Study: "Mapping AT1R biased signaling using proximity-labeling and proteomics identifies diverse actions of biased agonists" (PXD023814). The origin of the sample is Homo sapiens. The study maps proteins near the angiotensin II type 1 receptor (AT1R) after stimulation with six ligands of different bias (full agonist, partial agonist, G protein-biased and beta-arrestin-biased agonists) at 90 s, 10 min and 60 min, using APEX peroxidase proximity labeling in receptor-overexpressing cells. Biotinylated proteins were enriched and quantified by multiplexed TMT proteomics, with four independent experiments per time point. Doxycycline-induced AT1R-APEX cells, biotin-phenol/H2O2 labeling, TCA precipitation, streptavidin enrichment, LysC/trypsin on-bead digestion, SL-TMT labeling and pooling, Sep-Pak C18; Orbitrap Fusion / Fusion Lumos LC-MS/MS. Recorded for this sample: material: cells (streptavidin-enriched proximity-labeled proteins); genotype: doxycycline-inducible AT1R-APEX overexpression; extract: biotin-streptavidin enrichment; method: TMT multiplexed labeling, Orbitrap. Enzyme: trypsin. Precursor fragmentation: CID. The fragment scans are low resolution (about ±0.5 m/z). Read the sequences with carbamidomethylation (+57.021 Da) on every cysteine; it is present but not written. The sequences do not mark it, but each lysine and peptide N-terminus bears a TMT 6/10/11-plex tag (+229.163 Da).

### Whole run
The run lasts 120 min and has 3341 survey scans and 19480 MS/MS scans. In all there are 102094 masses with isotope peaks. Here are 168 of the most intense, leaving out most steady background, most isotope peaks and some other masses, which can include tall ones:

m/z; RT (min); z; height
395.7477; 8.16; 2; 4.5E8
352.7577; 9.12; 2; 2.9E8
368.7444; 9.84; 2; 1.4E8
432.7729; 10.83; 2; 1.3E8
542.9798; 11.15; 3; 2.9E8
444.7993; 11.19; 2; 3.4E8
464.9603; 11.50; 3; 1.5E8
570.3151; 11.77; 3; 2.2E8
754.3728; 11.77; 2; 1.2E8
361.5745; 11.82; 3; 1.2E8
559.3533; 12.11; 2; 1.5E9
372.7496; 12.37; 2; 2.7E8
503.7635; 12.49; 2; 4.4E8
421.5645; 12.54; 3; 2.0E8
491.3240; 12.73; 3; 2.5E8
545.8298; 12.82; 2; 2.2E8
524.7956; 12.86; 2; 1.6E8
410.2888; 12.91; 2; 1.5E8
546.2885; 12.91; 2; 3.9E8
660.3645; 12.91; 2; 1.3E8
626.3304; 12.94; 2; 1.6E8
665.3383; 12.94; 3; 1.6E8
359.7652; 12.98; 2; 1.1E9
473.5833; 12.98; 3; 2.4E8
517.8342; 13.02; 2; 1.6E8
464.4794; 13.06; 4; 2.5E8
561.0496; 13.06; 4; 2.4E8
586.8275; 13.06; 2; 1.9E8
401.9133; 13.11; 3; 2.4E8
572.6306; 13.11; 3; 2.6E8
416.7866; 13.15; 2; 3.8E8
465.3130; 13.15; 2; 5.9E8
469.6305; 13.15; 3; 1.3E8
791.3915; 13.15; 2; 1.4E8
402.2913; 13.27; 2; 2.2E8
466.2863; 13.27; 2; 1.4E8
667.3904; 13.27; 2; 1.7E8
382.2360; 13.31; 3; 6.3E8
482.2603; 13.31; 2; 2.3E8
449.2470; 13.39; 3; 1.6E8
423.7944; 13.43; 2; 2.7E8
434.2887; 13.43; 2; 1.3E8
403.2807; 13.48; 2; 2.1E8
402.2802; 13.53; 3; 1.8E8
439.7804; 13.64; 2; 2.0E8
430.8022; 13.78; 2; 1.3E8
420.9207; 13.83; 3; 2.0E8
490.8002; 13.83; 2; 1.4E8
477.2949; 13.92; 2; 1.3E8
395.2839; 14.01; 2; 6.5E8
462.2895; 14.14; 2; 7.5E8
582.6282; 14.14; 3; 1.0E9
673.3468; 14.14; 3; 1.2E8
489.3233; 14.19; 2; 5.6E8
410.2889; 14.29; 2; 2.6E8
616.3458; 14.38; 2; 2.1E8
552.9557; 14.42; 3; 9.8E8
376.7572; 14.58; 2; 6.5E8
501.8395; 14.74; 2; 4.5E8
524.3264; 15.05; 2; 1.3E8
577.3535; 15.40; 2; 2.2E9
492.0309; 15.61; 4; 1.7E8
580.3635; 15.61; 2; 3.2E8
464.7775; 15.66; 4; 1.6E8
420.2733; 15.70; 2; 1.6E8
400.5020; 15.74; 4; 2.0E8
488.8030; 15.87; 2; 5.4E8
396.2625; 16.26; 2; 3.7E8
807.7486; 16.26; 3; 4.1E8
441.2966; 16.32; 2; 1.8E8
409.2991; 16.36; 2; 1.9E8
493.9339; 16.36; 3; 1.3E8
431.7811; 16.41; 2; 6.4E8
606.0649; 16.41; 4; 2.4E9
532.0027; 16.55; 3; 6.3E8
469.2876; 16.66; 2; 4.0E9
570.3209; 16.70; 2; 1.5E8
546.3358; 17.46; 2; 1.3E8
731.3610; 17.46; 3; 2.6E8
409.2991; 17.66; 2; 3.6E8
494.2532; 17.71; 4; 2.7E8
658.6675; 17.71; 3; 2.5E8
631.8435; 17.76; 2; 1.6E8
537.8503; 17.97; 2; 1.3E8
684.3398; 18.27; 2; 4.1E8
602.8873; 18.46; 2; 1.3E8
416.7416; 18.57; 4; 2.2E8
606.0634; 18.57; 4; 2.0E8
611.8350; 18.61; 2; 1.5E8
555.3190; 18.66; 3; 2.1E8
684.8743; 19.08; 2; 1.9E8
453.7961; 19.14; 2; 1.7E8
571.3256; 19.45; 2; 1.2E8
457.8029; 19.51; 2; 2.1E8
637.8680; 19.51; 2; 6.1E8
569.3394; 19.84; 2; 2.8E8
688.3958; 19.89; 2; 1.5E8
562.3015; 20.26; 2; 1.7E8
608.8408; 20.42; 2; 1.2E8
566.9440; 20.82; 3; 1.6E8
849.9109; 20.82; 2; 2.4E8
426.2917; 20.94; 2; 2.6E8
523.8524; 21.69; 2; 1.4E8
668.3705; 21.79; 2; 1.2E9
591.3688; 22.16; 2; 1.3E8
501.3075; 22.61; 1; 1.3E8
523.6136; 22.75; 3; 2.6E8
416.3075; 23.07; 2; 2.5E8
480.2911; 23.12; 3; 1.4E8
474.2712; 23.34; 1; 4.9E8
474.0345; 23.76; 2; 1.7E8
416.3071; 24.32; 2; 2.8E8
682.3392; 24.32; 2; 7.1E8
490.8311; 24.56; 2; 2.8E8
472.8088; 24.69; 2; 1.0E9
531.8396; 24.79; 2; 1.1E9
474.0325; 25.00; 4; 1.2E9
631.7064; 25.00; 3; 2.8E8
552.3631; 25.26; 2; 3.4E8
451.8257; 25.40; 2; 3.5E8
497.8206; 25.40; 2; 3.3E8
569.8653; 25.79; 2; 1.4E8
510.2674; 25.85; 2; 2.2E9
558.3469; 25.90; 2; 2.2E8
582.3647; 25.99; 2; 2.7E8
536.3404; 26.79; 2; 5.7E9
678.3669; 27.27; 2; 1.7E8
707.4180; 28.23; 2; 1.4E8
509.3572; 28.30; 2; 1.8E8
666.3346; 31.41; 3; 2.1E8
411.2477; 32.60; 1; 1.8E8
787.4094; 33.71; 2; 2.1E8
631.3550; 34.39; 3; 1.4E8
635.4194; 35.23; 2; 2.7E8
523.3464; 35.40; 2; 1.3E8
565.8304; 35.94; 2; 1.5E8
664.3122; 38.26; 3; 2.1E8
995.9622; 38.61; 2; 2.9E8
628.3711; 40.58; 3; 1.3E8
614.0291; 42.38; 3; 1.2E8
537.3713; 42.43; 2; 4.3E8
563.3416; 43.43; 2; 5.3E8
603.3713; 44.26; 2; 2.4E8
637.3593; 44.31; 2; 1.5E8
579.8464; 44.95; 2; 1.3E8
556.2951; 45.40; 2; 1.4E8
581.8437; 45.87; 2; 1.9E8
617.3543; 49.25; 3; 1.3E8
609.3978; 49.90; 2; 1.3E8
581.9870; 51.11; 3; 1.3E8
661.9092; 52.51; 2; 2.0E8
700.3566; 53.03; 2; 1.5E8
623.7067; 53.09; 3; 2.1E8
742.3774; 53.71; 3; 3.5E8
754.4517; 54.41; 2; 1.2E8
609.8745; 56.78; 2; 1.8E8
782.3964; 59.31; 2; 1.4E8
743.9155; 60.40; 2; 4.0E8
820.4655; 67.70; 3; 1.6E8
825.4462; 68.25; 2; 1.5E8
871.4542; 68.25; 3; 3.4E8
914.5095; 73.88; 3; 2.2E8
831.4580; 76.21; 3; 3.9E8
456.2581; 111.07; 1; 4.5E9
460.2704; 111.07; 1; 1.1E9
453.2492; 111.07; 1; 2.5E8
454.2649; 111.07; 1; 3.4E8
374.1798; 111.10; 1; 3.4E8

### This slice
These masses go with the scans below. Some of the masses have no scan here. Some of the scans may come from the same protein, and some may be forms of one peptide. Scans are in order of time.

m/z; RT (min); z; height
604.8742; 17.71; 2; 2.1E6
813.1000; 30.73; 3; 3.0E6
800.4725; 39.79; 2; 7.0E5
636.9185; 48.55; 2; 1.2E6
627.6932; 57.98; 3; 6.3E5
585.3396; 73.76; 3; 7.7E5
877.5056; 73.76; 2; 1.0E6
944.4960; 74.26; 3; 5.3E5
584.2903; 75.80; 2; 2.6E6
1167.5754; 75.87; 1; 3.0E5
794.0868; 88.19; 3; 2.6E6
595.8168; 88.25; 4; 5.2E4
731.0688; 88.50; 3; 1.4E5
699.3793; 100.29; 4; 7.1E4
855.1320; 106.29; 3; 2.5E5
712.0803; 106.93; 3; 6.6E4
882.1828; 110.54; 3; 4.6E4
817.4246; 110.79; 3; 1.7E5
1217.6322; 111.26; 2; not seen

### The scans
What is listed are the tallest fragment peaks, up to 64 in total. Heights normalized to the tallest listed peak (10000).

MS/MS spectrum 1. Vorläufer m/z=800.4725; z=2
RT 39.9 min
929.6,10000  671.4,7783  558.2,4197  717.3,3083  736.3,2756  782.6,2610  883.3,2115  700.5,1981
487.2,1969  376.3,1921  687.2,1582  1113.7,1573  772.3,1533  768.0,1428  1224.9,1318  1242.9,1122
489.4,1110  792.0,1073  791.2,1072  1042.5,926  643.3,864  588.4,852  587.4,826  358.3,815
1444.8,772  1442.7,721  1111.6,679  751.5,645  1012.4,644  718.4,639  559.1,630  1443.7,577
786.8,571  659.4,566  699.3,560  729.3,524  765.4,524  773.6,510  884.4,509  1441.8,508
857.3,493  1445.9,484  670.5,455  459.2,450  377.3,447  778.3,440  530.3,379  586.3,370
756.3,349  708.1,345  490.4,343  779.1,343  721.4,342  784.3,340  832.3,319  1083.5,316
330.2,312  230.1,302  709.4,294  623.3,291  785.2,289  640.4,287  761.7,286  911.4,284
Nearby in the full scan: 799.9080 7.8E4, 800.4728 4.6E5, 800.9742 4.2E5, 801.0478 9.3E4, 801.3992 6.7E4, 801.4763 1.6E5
Candidate peptides:
1. QEAIPDEVIK	0.99
Annotated peaks: y1 (376.3), y2 (489.4), y3 (588.4), y4 (717.3), y6 (929.6), y7 (1042.5), y8 (1113.7), y9 (1242.9), b1 (358.3), b2 (487.2), b3 (558.2), b4 (671.4), b6 (883.3), b7 (1012.4), b8 (1111.6), y4-H2O (699.3), y4-NH3 (700.5), y6-H2O (911.4), b5-NH3 (751.5), a1 (330.2), a2 (459.2), a3 (530.3), a4 (643.3), b9 or y9-H2O (1224.9), precursor-H2O^2+ (791.2), y1 isotope (377.3), y2 isotope (490.4), b3 isotope (559.1), y4 isotope (718.4), b6 isotope (884.4)

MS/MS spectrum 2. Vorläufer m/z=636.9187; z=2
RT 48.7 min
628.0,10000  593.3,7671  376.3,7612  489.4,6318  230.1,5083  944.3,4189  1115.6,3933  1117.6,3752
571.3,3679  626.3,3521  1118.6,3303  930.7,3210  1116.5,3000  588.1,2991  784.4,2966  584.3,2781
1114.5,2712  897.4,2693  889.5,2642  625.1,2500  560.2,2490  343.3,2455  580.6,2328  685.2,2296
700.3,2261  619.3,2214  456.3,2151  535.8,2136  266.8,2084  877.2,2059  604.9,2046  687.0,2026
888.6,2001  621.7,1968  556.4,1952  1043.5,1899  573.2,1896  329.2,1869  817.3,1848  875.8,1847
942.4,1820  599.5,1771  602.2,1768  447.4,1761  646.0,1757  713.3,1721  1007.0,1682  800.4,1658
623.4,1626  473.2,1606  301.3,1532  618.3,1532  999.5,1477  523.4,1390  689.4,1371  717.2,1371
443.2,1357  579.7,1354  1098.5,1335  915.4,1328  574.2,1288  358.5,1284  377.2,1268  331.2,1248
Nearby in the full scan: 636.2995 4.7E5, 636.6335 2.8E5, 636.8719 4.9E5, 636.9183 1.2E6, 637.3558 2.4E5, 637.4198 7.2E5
Candidate peptides:
1. LLQEALK	0.80
Annotated peaks: y1 (376.3), y2 (489.4), y3 (560.2), y4 (689.4), y5 (817.3), y6 (930.7), b1 (343.3), b2 (456.3), b3 (584.3), b4 (713.3), b5 (784.4), b6 (897.4), y5-NH3 (800.4), a3 (556.4), precursor-H2O^2+ (628.0), y1 isotope (377.2)

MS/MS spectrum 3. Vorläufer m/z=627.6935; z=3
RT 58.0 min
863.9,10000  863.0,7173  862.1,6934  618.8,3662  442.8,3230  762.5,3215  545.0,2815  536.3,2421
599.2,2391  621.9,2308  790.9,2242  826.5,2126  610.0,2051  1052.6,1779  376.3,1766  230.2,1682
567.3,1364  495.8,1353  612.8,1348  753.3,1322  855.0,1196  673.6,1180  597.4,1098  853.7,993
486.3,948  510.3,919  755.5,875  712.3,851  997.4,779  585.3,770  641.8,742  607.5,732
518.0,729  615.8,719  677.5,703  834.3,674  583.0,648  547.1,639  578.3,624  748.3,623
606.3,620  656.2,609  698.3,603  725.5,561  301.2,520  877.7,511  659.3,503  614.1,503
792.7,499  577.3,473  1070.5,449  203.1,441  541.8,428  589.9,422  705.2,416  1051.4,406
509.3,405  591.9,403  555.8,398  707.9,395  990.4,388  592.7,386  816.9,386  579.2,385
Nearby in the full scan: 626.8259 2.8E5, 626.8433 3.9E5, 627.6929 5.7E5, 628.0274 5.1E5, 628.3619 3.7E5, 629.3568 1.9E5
Candidate peptides:
1. AANILVGENLVCK, carrying a sodium ion in place of a proton (+21.982 Da) at an undetermined site	0.90
Annotated peaks: y1 (376.3), y2 (536.3), y4 (748.3), y7 (1070.5), y8^2+ (585.3), y9^2+ (641.8), y10^2+ (698.3), y11^2+ (755.5), y12^2+ (790.9), b1 (301.2), b3 (486.3), b4 (599.2), b5 (712.3), b8^2+ (510.3), b9^2+ (567.3), b11^2+ (673.6), b12^2+ (753.3), precursor-H2O^3+ (621.9)

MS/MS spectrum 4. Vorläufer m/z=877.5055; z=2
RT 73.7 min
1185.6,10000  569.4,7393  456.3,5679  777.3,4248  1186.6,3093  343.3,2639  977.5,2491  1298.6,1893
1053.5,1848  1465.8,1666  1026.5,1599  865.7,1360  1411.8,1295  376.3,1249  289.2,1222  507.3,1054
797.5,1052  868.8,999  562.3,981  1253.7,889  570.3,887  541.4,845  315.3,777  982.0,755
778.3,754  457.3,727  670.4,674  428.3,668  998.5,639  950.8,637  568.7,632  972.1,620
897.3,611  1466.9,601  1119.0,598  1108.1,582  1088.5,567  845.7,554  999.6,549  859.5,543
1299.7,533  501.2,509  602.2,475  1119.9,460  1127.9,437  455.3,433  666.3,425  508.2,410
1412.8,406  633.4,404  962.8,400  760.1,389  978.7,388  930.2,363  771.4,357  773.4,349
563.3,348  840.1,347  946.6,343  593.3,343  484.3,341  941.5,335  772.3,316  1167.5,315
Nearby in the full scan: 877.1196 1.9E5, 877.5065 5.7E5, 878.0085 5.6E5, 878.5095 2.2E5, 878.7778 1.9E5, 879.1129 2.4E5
Candidate peptides:
1. LIIPPVDYLPDNR	0.99
Annotated peaks: y2 (289.2), y4 (501.2), y6 (777.3), y9 (1088.5), y10 (1185.6), y10^2+ (593.3), y11 (1298.6), y12 (1411.8), b1 (343.3), b2 (456.3), b3 (569.4), b4 (666.3), b7 (977.5), b9 (1253.7), b11 (1465.8), y10-H2O (1167.5), a1 (315.3), a2 (428.3), a3 (541.4), b2 isotope (457.3), b3 isotope (570.3), y6 isotope (778.3), b7 isotope (978.7), y10 isotope (1186.6), y11 isotope (1299.7), y12 isotope (1412.8), b11 isotope (1466.9)

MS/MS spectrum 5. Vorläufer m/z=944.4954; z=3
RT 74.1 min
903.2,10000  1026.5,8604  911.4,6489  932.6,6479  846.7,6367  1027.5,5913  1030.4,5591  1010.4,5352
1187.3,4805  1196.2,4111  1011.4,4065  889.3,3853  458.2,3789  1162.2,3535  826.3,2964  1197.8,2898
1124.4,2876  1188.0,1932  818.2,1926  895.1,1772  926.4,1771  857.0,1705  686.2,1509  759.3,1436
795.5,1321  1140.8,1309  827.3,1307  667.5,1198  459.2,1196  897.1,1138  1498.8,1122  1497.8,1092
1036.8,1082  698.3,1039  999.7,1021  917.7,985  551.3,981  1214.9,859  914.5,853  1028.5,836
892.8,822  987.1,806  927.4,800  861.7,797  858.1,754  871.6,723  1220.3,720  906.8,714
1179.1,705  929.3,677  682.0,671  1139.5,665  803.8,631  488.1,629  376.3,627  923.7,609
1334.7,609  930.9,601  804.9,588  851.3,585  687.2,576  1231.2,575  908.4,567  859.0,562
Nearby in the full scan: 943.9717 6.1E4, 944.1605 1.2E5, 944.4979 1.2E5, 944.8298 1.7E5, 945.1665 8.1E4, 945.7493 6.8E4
Candidate peptides:
1. YSAFQLAPFQDHGLPAVSVDSPVR via the M+1 peak	0.80
Annotated peaks: y4 (458.2), y7 (759.3), y9 (929.3), y10 (1026.5), y11 (1139.5), y13^2+ (667.5), y21^2+ (1140.8), b3 (551.3), b4 (698.3), b5 (826.3), b7 (1010.4), b11 (1497.8), b12^2+ (818.2), b13^2+ (846.7), b14^2+ (903.2), b16^2+ (987.1), b17^2+ (1036.8), b20^2+ (1187.3), y4 isotope (459.2), b5 isotope (827.3), b7 isotope (1011.4), y10 isotope (1027.5), b11 isotope (1498.8)

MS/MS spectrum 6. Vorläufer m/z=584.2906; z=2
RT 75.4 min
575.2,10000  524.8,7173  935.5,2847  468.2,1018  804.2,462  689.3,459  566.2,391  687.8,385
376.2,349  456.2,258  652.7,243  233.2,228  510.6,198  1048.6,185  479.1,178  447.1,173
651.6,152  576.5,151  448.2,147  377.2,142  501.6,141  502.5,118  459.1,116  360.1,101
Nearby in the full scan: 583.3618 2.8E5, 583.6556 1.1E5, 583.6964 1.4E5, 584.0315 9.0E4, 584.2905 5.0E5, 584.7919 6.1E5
Candidate peptides:
1. CLWDMLT	0.98
Annotated peaks: y2 (233.2), b3 (689.3), b4 (804.2), b5 (935.5), b6 (1048.6), precursor-H2O^2+ (575.2)

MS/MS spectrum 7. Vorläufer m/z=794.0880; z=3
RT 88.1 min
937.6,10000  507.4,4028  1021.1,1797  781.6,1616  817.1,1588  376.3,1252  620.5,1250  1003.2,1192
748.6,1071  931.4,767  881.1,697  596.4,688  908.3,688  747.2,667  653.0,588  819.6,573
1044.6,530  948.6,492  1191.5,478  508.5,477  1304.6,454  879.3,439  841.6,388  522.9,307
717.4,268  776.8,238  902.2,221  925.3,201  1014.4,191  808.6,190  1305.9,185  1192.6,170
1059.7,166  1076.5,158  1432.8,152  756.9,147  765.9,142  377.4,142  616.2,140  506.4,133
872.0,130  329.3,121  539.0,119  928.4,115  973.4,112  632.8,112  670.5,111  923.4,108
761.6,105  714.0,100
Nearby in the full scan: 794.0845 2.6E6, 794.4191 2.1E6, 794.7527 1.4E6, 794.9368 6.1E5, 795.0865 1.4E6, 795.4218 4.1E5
Candidate peptides:
1. PGTMMPEAFLQEAQIMK	0.99
Annotated peaks: y1 (376.3), y2 (507.4), y3 (620.5), y4 (748.6), y5 (819.6), b5 (747.2), b8 (1044.6), b8^2+ (522.9), b9 (1191.5), b9^2+ (596.4), b10 (1304.6), b10^2+ (653.0), b11 (1432.8), b12^2+ (781.6), b13^2+ (817.1), b14^2+ (881.1), b15^2+ (937.6), b16^2+ (1003.2), y1 isotope (377.4), y2 isotope (508.5), b9 isotope (1192.6)

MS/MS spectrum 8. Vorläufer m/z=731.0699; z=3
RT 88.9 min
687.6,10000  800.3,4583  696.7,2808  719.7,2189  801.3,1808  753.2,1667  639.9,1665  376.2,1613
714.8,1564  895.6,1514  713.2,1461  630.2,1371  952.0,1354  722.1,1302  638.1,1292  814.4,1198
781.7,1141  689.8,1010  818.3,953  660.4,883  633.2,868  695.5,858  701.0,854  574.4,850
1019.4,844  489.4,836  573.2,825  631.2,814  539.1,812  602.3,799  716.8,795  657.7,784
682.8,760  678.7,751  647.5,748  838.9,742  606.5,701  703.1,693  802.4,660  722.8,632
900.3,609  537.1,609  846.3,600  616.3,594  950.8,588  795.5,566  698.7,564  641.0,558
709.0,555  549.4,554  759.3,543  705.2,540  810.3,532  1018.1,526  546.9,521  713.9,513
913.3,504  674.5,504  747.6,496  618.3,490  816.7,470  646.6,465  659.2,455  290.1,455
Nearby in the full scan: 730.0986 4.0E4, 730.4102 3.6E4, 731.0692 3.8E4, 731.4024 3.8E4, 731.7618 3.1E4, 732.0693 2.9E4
Candidate peptides:
1. AFTDLNSINSVLGGGILDR	0.90
Annotated peaks: y2 (290.1), y5 (573.2), y6 (630.2), y8 (800.3), b3 (549.4), b11^2+ (696.7), b12^2+ (753.2), b13^2+ (781.7), b17^2+ (952.0), b5-H2O (759.3), b11-H2O^2+ or y7 (687.6), y8 isotope (801.3)

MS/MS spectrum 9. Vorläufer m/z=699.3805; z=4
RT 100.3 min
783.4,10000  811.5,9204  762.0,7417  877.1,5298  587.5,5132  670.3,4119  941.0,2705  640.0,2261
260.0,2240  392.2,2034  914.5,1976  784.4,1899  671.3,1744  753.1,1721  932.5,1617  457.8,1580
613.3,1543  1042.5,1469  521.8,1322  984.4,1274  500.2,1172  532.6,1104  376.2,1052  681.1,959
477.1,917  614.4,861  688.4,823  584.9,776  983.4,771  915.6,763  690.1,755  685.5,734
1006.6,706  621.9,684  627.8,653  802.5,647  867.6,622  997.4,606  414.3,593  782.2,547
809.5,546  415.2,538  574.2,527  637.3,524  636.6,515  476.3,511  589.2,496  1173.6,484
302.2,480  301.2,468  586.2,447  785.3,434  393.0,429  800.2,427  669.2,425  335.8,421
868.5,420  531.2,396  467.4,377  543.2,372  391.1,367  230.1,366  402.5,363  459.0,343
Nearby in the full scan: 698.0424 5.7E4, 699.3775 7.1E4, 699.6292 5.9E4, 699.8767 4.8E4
Candidate peptides:
1. QAALGIMQMVEDTLIEHAHTK	0.99
Annotated peaks: y1 (376.2), y2 (477.1), y6^2+ (476.3), y8^2+ (589.2), y9^2+ (640.0), y11^2+ (762.0), y12^2+ (811.5), y13^2+ (877.1), y14^2+ (941.0), y15^2+ (1006.6), b3 (500.2), b4 (613.3), b5 (670.3), b6 (783.4), b6^2+ (392.2), b7 (914.5), b7^2+ (457.8), b8 (1042.5), b8^2+ (521.8), b9 (1173.6), b9^2+ (587.5), b13^2+ (809.5), y10-H2O^2+ (688.4), y11-H2O^2+ (753.1), b5 isotope (671.3), b6 isotope (784.4), b7 isotope (915.6)

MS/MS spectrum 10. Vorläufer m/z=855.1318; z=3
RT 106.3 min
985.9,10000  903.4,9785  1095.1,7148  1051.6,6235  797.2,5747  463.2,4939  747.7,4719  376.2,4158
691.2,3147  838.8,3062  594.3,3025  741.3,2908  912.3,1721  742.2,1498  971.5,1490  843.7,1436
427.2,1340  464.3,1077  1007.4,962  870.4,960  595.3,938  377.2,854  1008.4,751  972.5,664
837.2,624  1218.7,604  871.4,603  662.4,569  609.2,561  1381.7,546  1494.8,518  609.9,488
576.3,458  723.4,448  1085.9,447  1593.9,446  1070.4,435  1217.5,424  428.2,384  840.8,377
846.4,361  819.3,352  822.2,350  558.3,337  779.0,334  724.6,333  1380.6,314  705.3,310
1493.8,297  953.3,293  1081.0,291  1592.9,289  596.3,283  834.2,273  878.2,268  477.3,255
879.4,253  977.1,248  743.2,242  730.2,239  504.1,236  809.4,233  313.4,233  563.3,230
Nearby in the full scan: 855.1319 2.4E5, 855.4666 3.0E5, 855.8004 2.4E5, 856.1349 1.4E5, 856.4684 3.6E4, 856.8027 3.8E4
Candidate peptides:
1. YAVVSEEPIYIVTEFMSK	0.99
Annotated peaks: y1 (376.2), y2 (463.2), y3 (594.3), y4 (741.3), y5 (870.4), y6 (971.5), y7 (1070.4), y10^2+ (730.2), y11^2+ (779.0), y12^2+ (843.7), b3 (563.3), b4 (662.4), b6 (878.2), b7 (1007.4), b9 (1217.5), b9^2+ (609.2), b10 (1380.6), b10^2+ (691.2), b11 (1493.8), b11^2+ (747.7), b12 (1592.9), b12^2+ (797.2), b14^2+ (912.3), b15^2+ (985.9), y3-H2O (576.3), y4-H2O (723.4), b13-H2O^2+ (838.8), y1 isotope (377.2), y3 isotope (595.3), y4 isotope (742.2), y5 isotope (871.4), y6 isotope (972.5), b7 isotope (1008.4)

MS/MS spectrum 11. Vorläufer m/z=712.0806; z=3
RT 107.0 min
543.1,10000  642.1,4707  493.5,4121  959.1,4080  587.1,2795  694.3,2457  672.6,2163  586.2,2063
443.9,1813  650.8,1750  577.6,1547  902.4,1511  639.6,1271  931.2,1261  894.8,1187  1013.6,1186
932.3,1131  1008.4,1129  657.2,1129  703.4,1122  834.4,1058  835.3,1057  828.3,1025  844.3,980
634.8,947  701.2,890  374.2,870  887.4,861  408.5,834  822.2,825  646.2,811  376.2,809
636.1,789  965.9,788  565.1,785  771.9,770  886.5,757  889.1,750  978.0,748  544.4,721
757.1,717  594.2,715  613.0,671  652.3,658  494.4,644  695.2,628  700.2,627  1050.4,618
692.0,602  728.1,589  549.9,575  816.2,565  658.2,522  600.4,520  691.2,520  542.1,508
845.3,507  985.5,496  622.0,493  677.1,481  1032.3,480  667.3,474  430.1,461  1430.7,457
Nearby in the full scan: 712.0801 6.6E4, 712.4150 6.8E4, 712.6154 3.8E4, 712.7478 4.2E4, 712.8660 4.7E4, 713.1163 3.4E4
Candidate peptides:
1. LVPLYAVVSEEPIYIVT	0.90
Annotated peaks: y7 (834.4), y9 (1050.4), b4 (652.3), b5^2+ (408.5), b6 (886.5), b6^2+ (443.9), b7 (985.5), b7^2+ (493.5), b8^2+ (543.1), b9^2+ (586.2), b10^2+ (650.8), b14^2+ (902.4), b15^2+ (959.1), b16^2+ (1008.4), b9-H2O^2+ (577.6), b10-H2O^2+ (642.1)

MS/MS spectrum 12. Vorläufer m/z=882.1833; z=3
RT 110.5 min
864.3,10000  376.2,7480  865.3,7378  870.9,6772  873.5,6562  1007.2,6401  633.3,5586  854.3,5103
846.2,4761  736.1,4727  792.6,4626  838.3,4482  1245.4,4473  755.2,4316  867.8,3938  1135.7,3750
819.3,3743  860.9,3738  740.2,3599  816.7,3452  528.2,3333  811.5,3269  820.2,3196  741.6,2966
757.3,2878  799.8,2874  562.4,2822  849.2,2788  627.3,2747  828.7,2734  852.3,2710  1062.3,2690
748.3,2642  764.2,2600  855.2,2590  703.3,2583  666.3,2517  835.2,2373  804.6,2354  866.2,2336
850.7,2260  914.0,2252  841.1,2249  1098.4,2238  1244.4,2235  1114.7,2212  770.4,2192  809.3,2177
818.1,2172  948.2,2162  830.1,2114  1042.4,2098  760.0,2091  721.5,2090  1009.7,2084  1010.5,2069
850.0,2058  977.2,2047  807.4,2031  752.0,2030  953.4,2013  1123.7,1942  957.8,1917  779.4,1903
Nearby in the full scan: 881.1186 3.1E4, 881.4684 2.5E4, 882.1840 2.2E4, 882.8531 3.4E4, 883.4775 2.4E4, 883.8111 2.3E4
Candidate peptides:
1. GLQVLLTPVLANILEADQEK and a sodium ion in place of a proton (+21.982 Da), position not fixed by the fragments	0.40
Annotated peaks: y1 (376.2), y3 (633.3), y4 (748.3), y5 (819.3), y13^2+ (846.2), y16^2+ (1009.7), b3 (528.2), b4 (627.3), b5 (740.2), b14^2+ (838.3), y15^2+ or y6-NH3 (953.4)

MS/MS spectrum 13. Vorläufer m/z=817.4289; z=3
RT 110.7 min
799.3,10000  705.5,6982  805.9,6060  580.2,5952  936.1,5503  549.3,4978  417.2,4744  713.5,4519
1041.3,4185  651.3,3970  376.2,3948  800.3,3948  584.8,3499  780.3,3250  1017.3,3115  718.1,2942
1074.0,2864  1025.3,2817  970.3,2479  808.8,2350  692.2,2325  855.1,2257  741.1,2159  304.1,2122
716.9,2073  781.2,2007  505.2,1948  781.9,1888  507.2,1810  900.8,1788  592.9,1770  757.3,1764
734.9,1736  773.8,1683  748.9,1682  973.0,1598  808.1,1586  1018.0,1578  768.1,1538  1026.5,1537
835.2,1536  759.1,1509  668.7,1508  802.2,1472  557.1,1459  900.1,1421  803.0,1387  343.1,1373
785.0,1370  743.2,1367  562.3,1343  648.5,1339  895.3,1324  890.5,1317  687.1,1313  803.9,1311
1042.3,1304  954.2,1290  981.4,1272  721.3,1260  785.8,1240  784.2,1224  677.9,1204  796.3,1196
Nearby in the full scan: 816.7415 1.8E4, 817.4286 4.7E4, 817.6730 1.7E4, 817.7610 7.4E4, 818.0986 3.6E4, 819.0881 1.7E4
Candidate peptides:
1. LPQLVDMAAQIADGM(ox)AYIER	0.98
Annotated peaks: y2 (304.1), y3 (417.2), y4 (580.2), y5 (651.3), y8 (970.3), y9 (1041.3), b1 (343.1), b5 (780.3), b6 (895.3), b11^2+ (705.5), b12^2+ (741.1), b16^2+ (936.1), b17^2+ (1017.3), b18^2+ (1074.0), b5 isotope (781.2), y9 isotope (1042.3)

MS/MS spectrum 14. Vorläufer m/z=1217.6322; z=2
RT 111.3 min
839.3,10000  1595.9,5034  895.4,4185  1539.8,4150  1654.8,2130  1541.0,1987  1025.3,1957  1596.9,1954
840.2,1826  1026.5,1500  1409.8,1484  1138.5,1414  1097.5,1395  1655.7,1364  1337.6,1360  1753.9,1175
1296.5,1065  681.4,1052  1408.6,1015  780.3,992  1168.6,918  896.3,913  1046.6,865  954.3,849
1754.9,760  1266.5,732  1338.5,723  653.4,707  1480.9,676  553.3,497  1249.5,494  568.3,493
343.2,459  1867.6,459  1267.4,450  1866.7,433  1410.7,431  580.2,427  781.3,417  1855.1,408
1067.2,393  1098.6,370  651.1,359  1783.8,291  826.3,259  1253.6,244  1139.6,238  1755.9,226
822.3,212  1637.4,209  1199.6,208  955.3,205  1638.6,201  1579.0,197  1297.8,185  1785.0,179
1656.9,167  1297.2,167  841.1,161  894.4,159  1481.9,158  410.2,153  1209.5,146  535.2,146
Compared with scan 13, the neutral mass is about 16.02 Da lighter. Recurring here: that scan's b1, b5, b6, y4 and y5. Moved by the same mass: that scan's y8 to 954.3, y9 to 1025.3.
Candidate peptides:
1. LPQLVDMAAQIADGMAYIER	0.99
Annotated peaks: y4 (580.2), y5 (651.1), y7 (839.3), y8 (954.3), y9 (1025.3), y10 (1138.5), y11 (1266.5), y12 (1337.6), y13 (1408.6), y14 (1539.8), y15 (1654.8), y16 (1753.9), y17 (1866.7), y19^2+ (1046.6), b1 (343.2), b3 (568.3), b4 (681.4), b5 (780.3), b6 (895.4), b8 (1097.5), b9 (1168.6), b10 (1296.5), b11 (1409.8), b12 (1480.9), b13 (1595.9), b15 (1783.8), b16 (1855.1), y7-NH3 (822.3), y11-NH3 (1249.5), a4 (653.4), b5 isotope (781.3), y7 isotope (840.2), b6 isotope (896.3), y8 isotope (955.3), b8 isotope (1098.6), y10 isotope (1139.6), y11 isotope (1267.4), y12 isotope (1338.5), b11 isotope (1410.7), b12 isotope (1481.9), b13 isotope (1596.9), y15 isotope (1655.7), y16 isotope (1754.9), y17 isotope (1867.6)

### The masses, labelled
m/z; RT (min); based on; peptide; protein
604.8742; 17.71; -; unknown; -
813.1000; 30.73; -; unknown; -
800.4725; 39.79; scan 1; QEAIPDEVIK; IDE
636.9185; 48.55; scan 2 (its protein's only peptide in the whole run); LLQEALK (uncertain); SURF6, if the peptide is right (rests on one peptide)
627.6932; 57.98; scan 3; AANILVGENLVCK plus a sodium ion in place of a proton (+21.982 Da), site not determined; YES1 (or a close relative)
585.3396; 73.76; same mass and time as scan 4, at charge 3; LIIPPVDYLPDNR; USP6NL
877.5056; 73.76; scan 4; LIIPPVDYLPDNR; USP6NL
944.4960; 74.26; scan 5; YSAFQLAPFQDHGLPAVSVDSPVR via the M+1 peak (uncertain); USP6NL, if the peptide is right
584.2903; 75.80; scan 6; CLWDMLT; CYSTM1
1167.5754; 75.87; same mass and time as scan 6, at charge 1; CLWDMLT; CYSTM1
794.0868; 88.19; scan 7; PGTMMPEAFLQEAQIMK; YES1
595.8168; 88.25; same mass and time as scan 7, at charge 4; PGTMMPEAFLQEAQIMK; YES1
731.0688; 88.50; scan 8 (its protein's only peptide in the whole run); AFTDLNSINSVLGGGILDR; PROM1 (rests on one peptide)
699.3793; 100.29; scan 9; QAALGIMQMVEDTLIEHAHTK; IDE
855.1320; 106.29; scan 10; YAVVSEEPIYIVTEFMSK; YES1
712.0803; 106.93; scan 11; LVPLYAVVSEEPIYIVT; YES1
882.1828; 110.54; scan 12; GLQVLLTPVLANILEADQEK with a sodium ion in place of a proton (+21.982 Da) (unlocalised) (only a guess); TBK1, if the peptide is right
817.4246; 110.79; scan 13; LPQLVDMAAQIADGM(ox)AYIER; YES1
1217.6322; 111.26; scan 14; LPQLVDMAAQIADGMAYIER; YES1

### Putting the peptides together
- Scans 1 and 9: 2 peptides of Insulin-degrading enzyme (IDE, P14735). These scans cover residues 502-511 and 736-756 of its 1019 residues.
- Scans 3, 7, 10, 11, 13 and 14: 5 peptides of Tyrosine-protein kinase Yes (YES1, P07947). These scans cover residues 309-325, 332-353, 370-389 and 399-411 of its 543 residues. 1 of the peptides could also come from a close relative.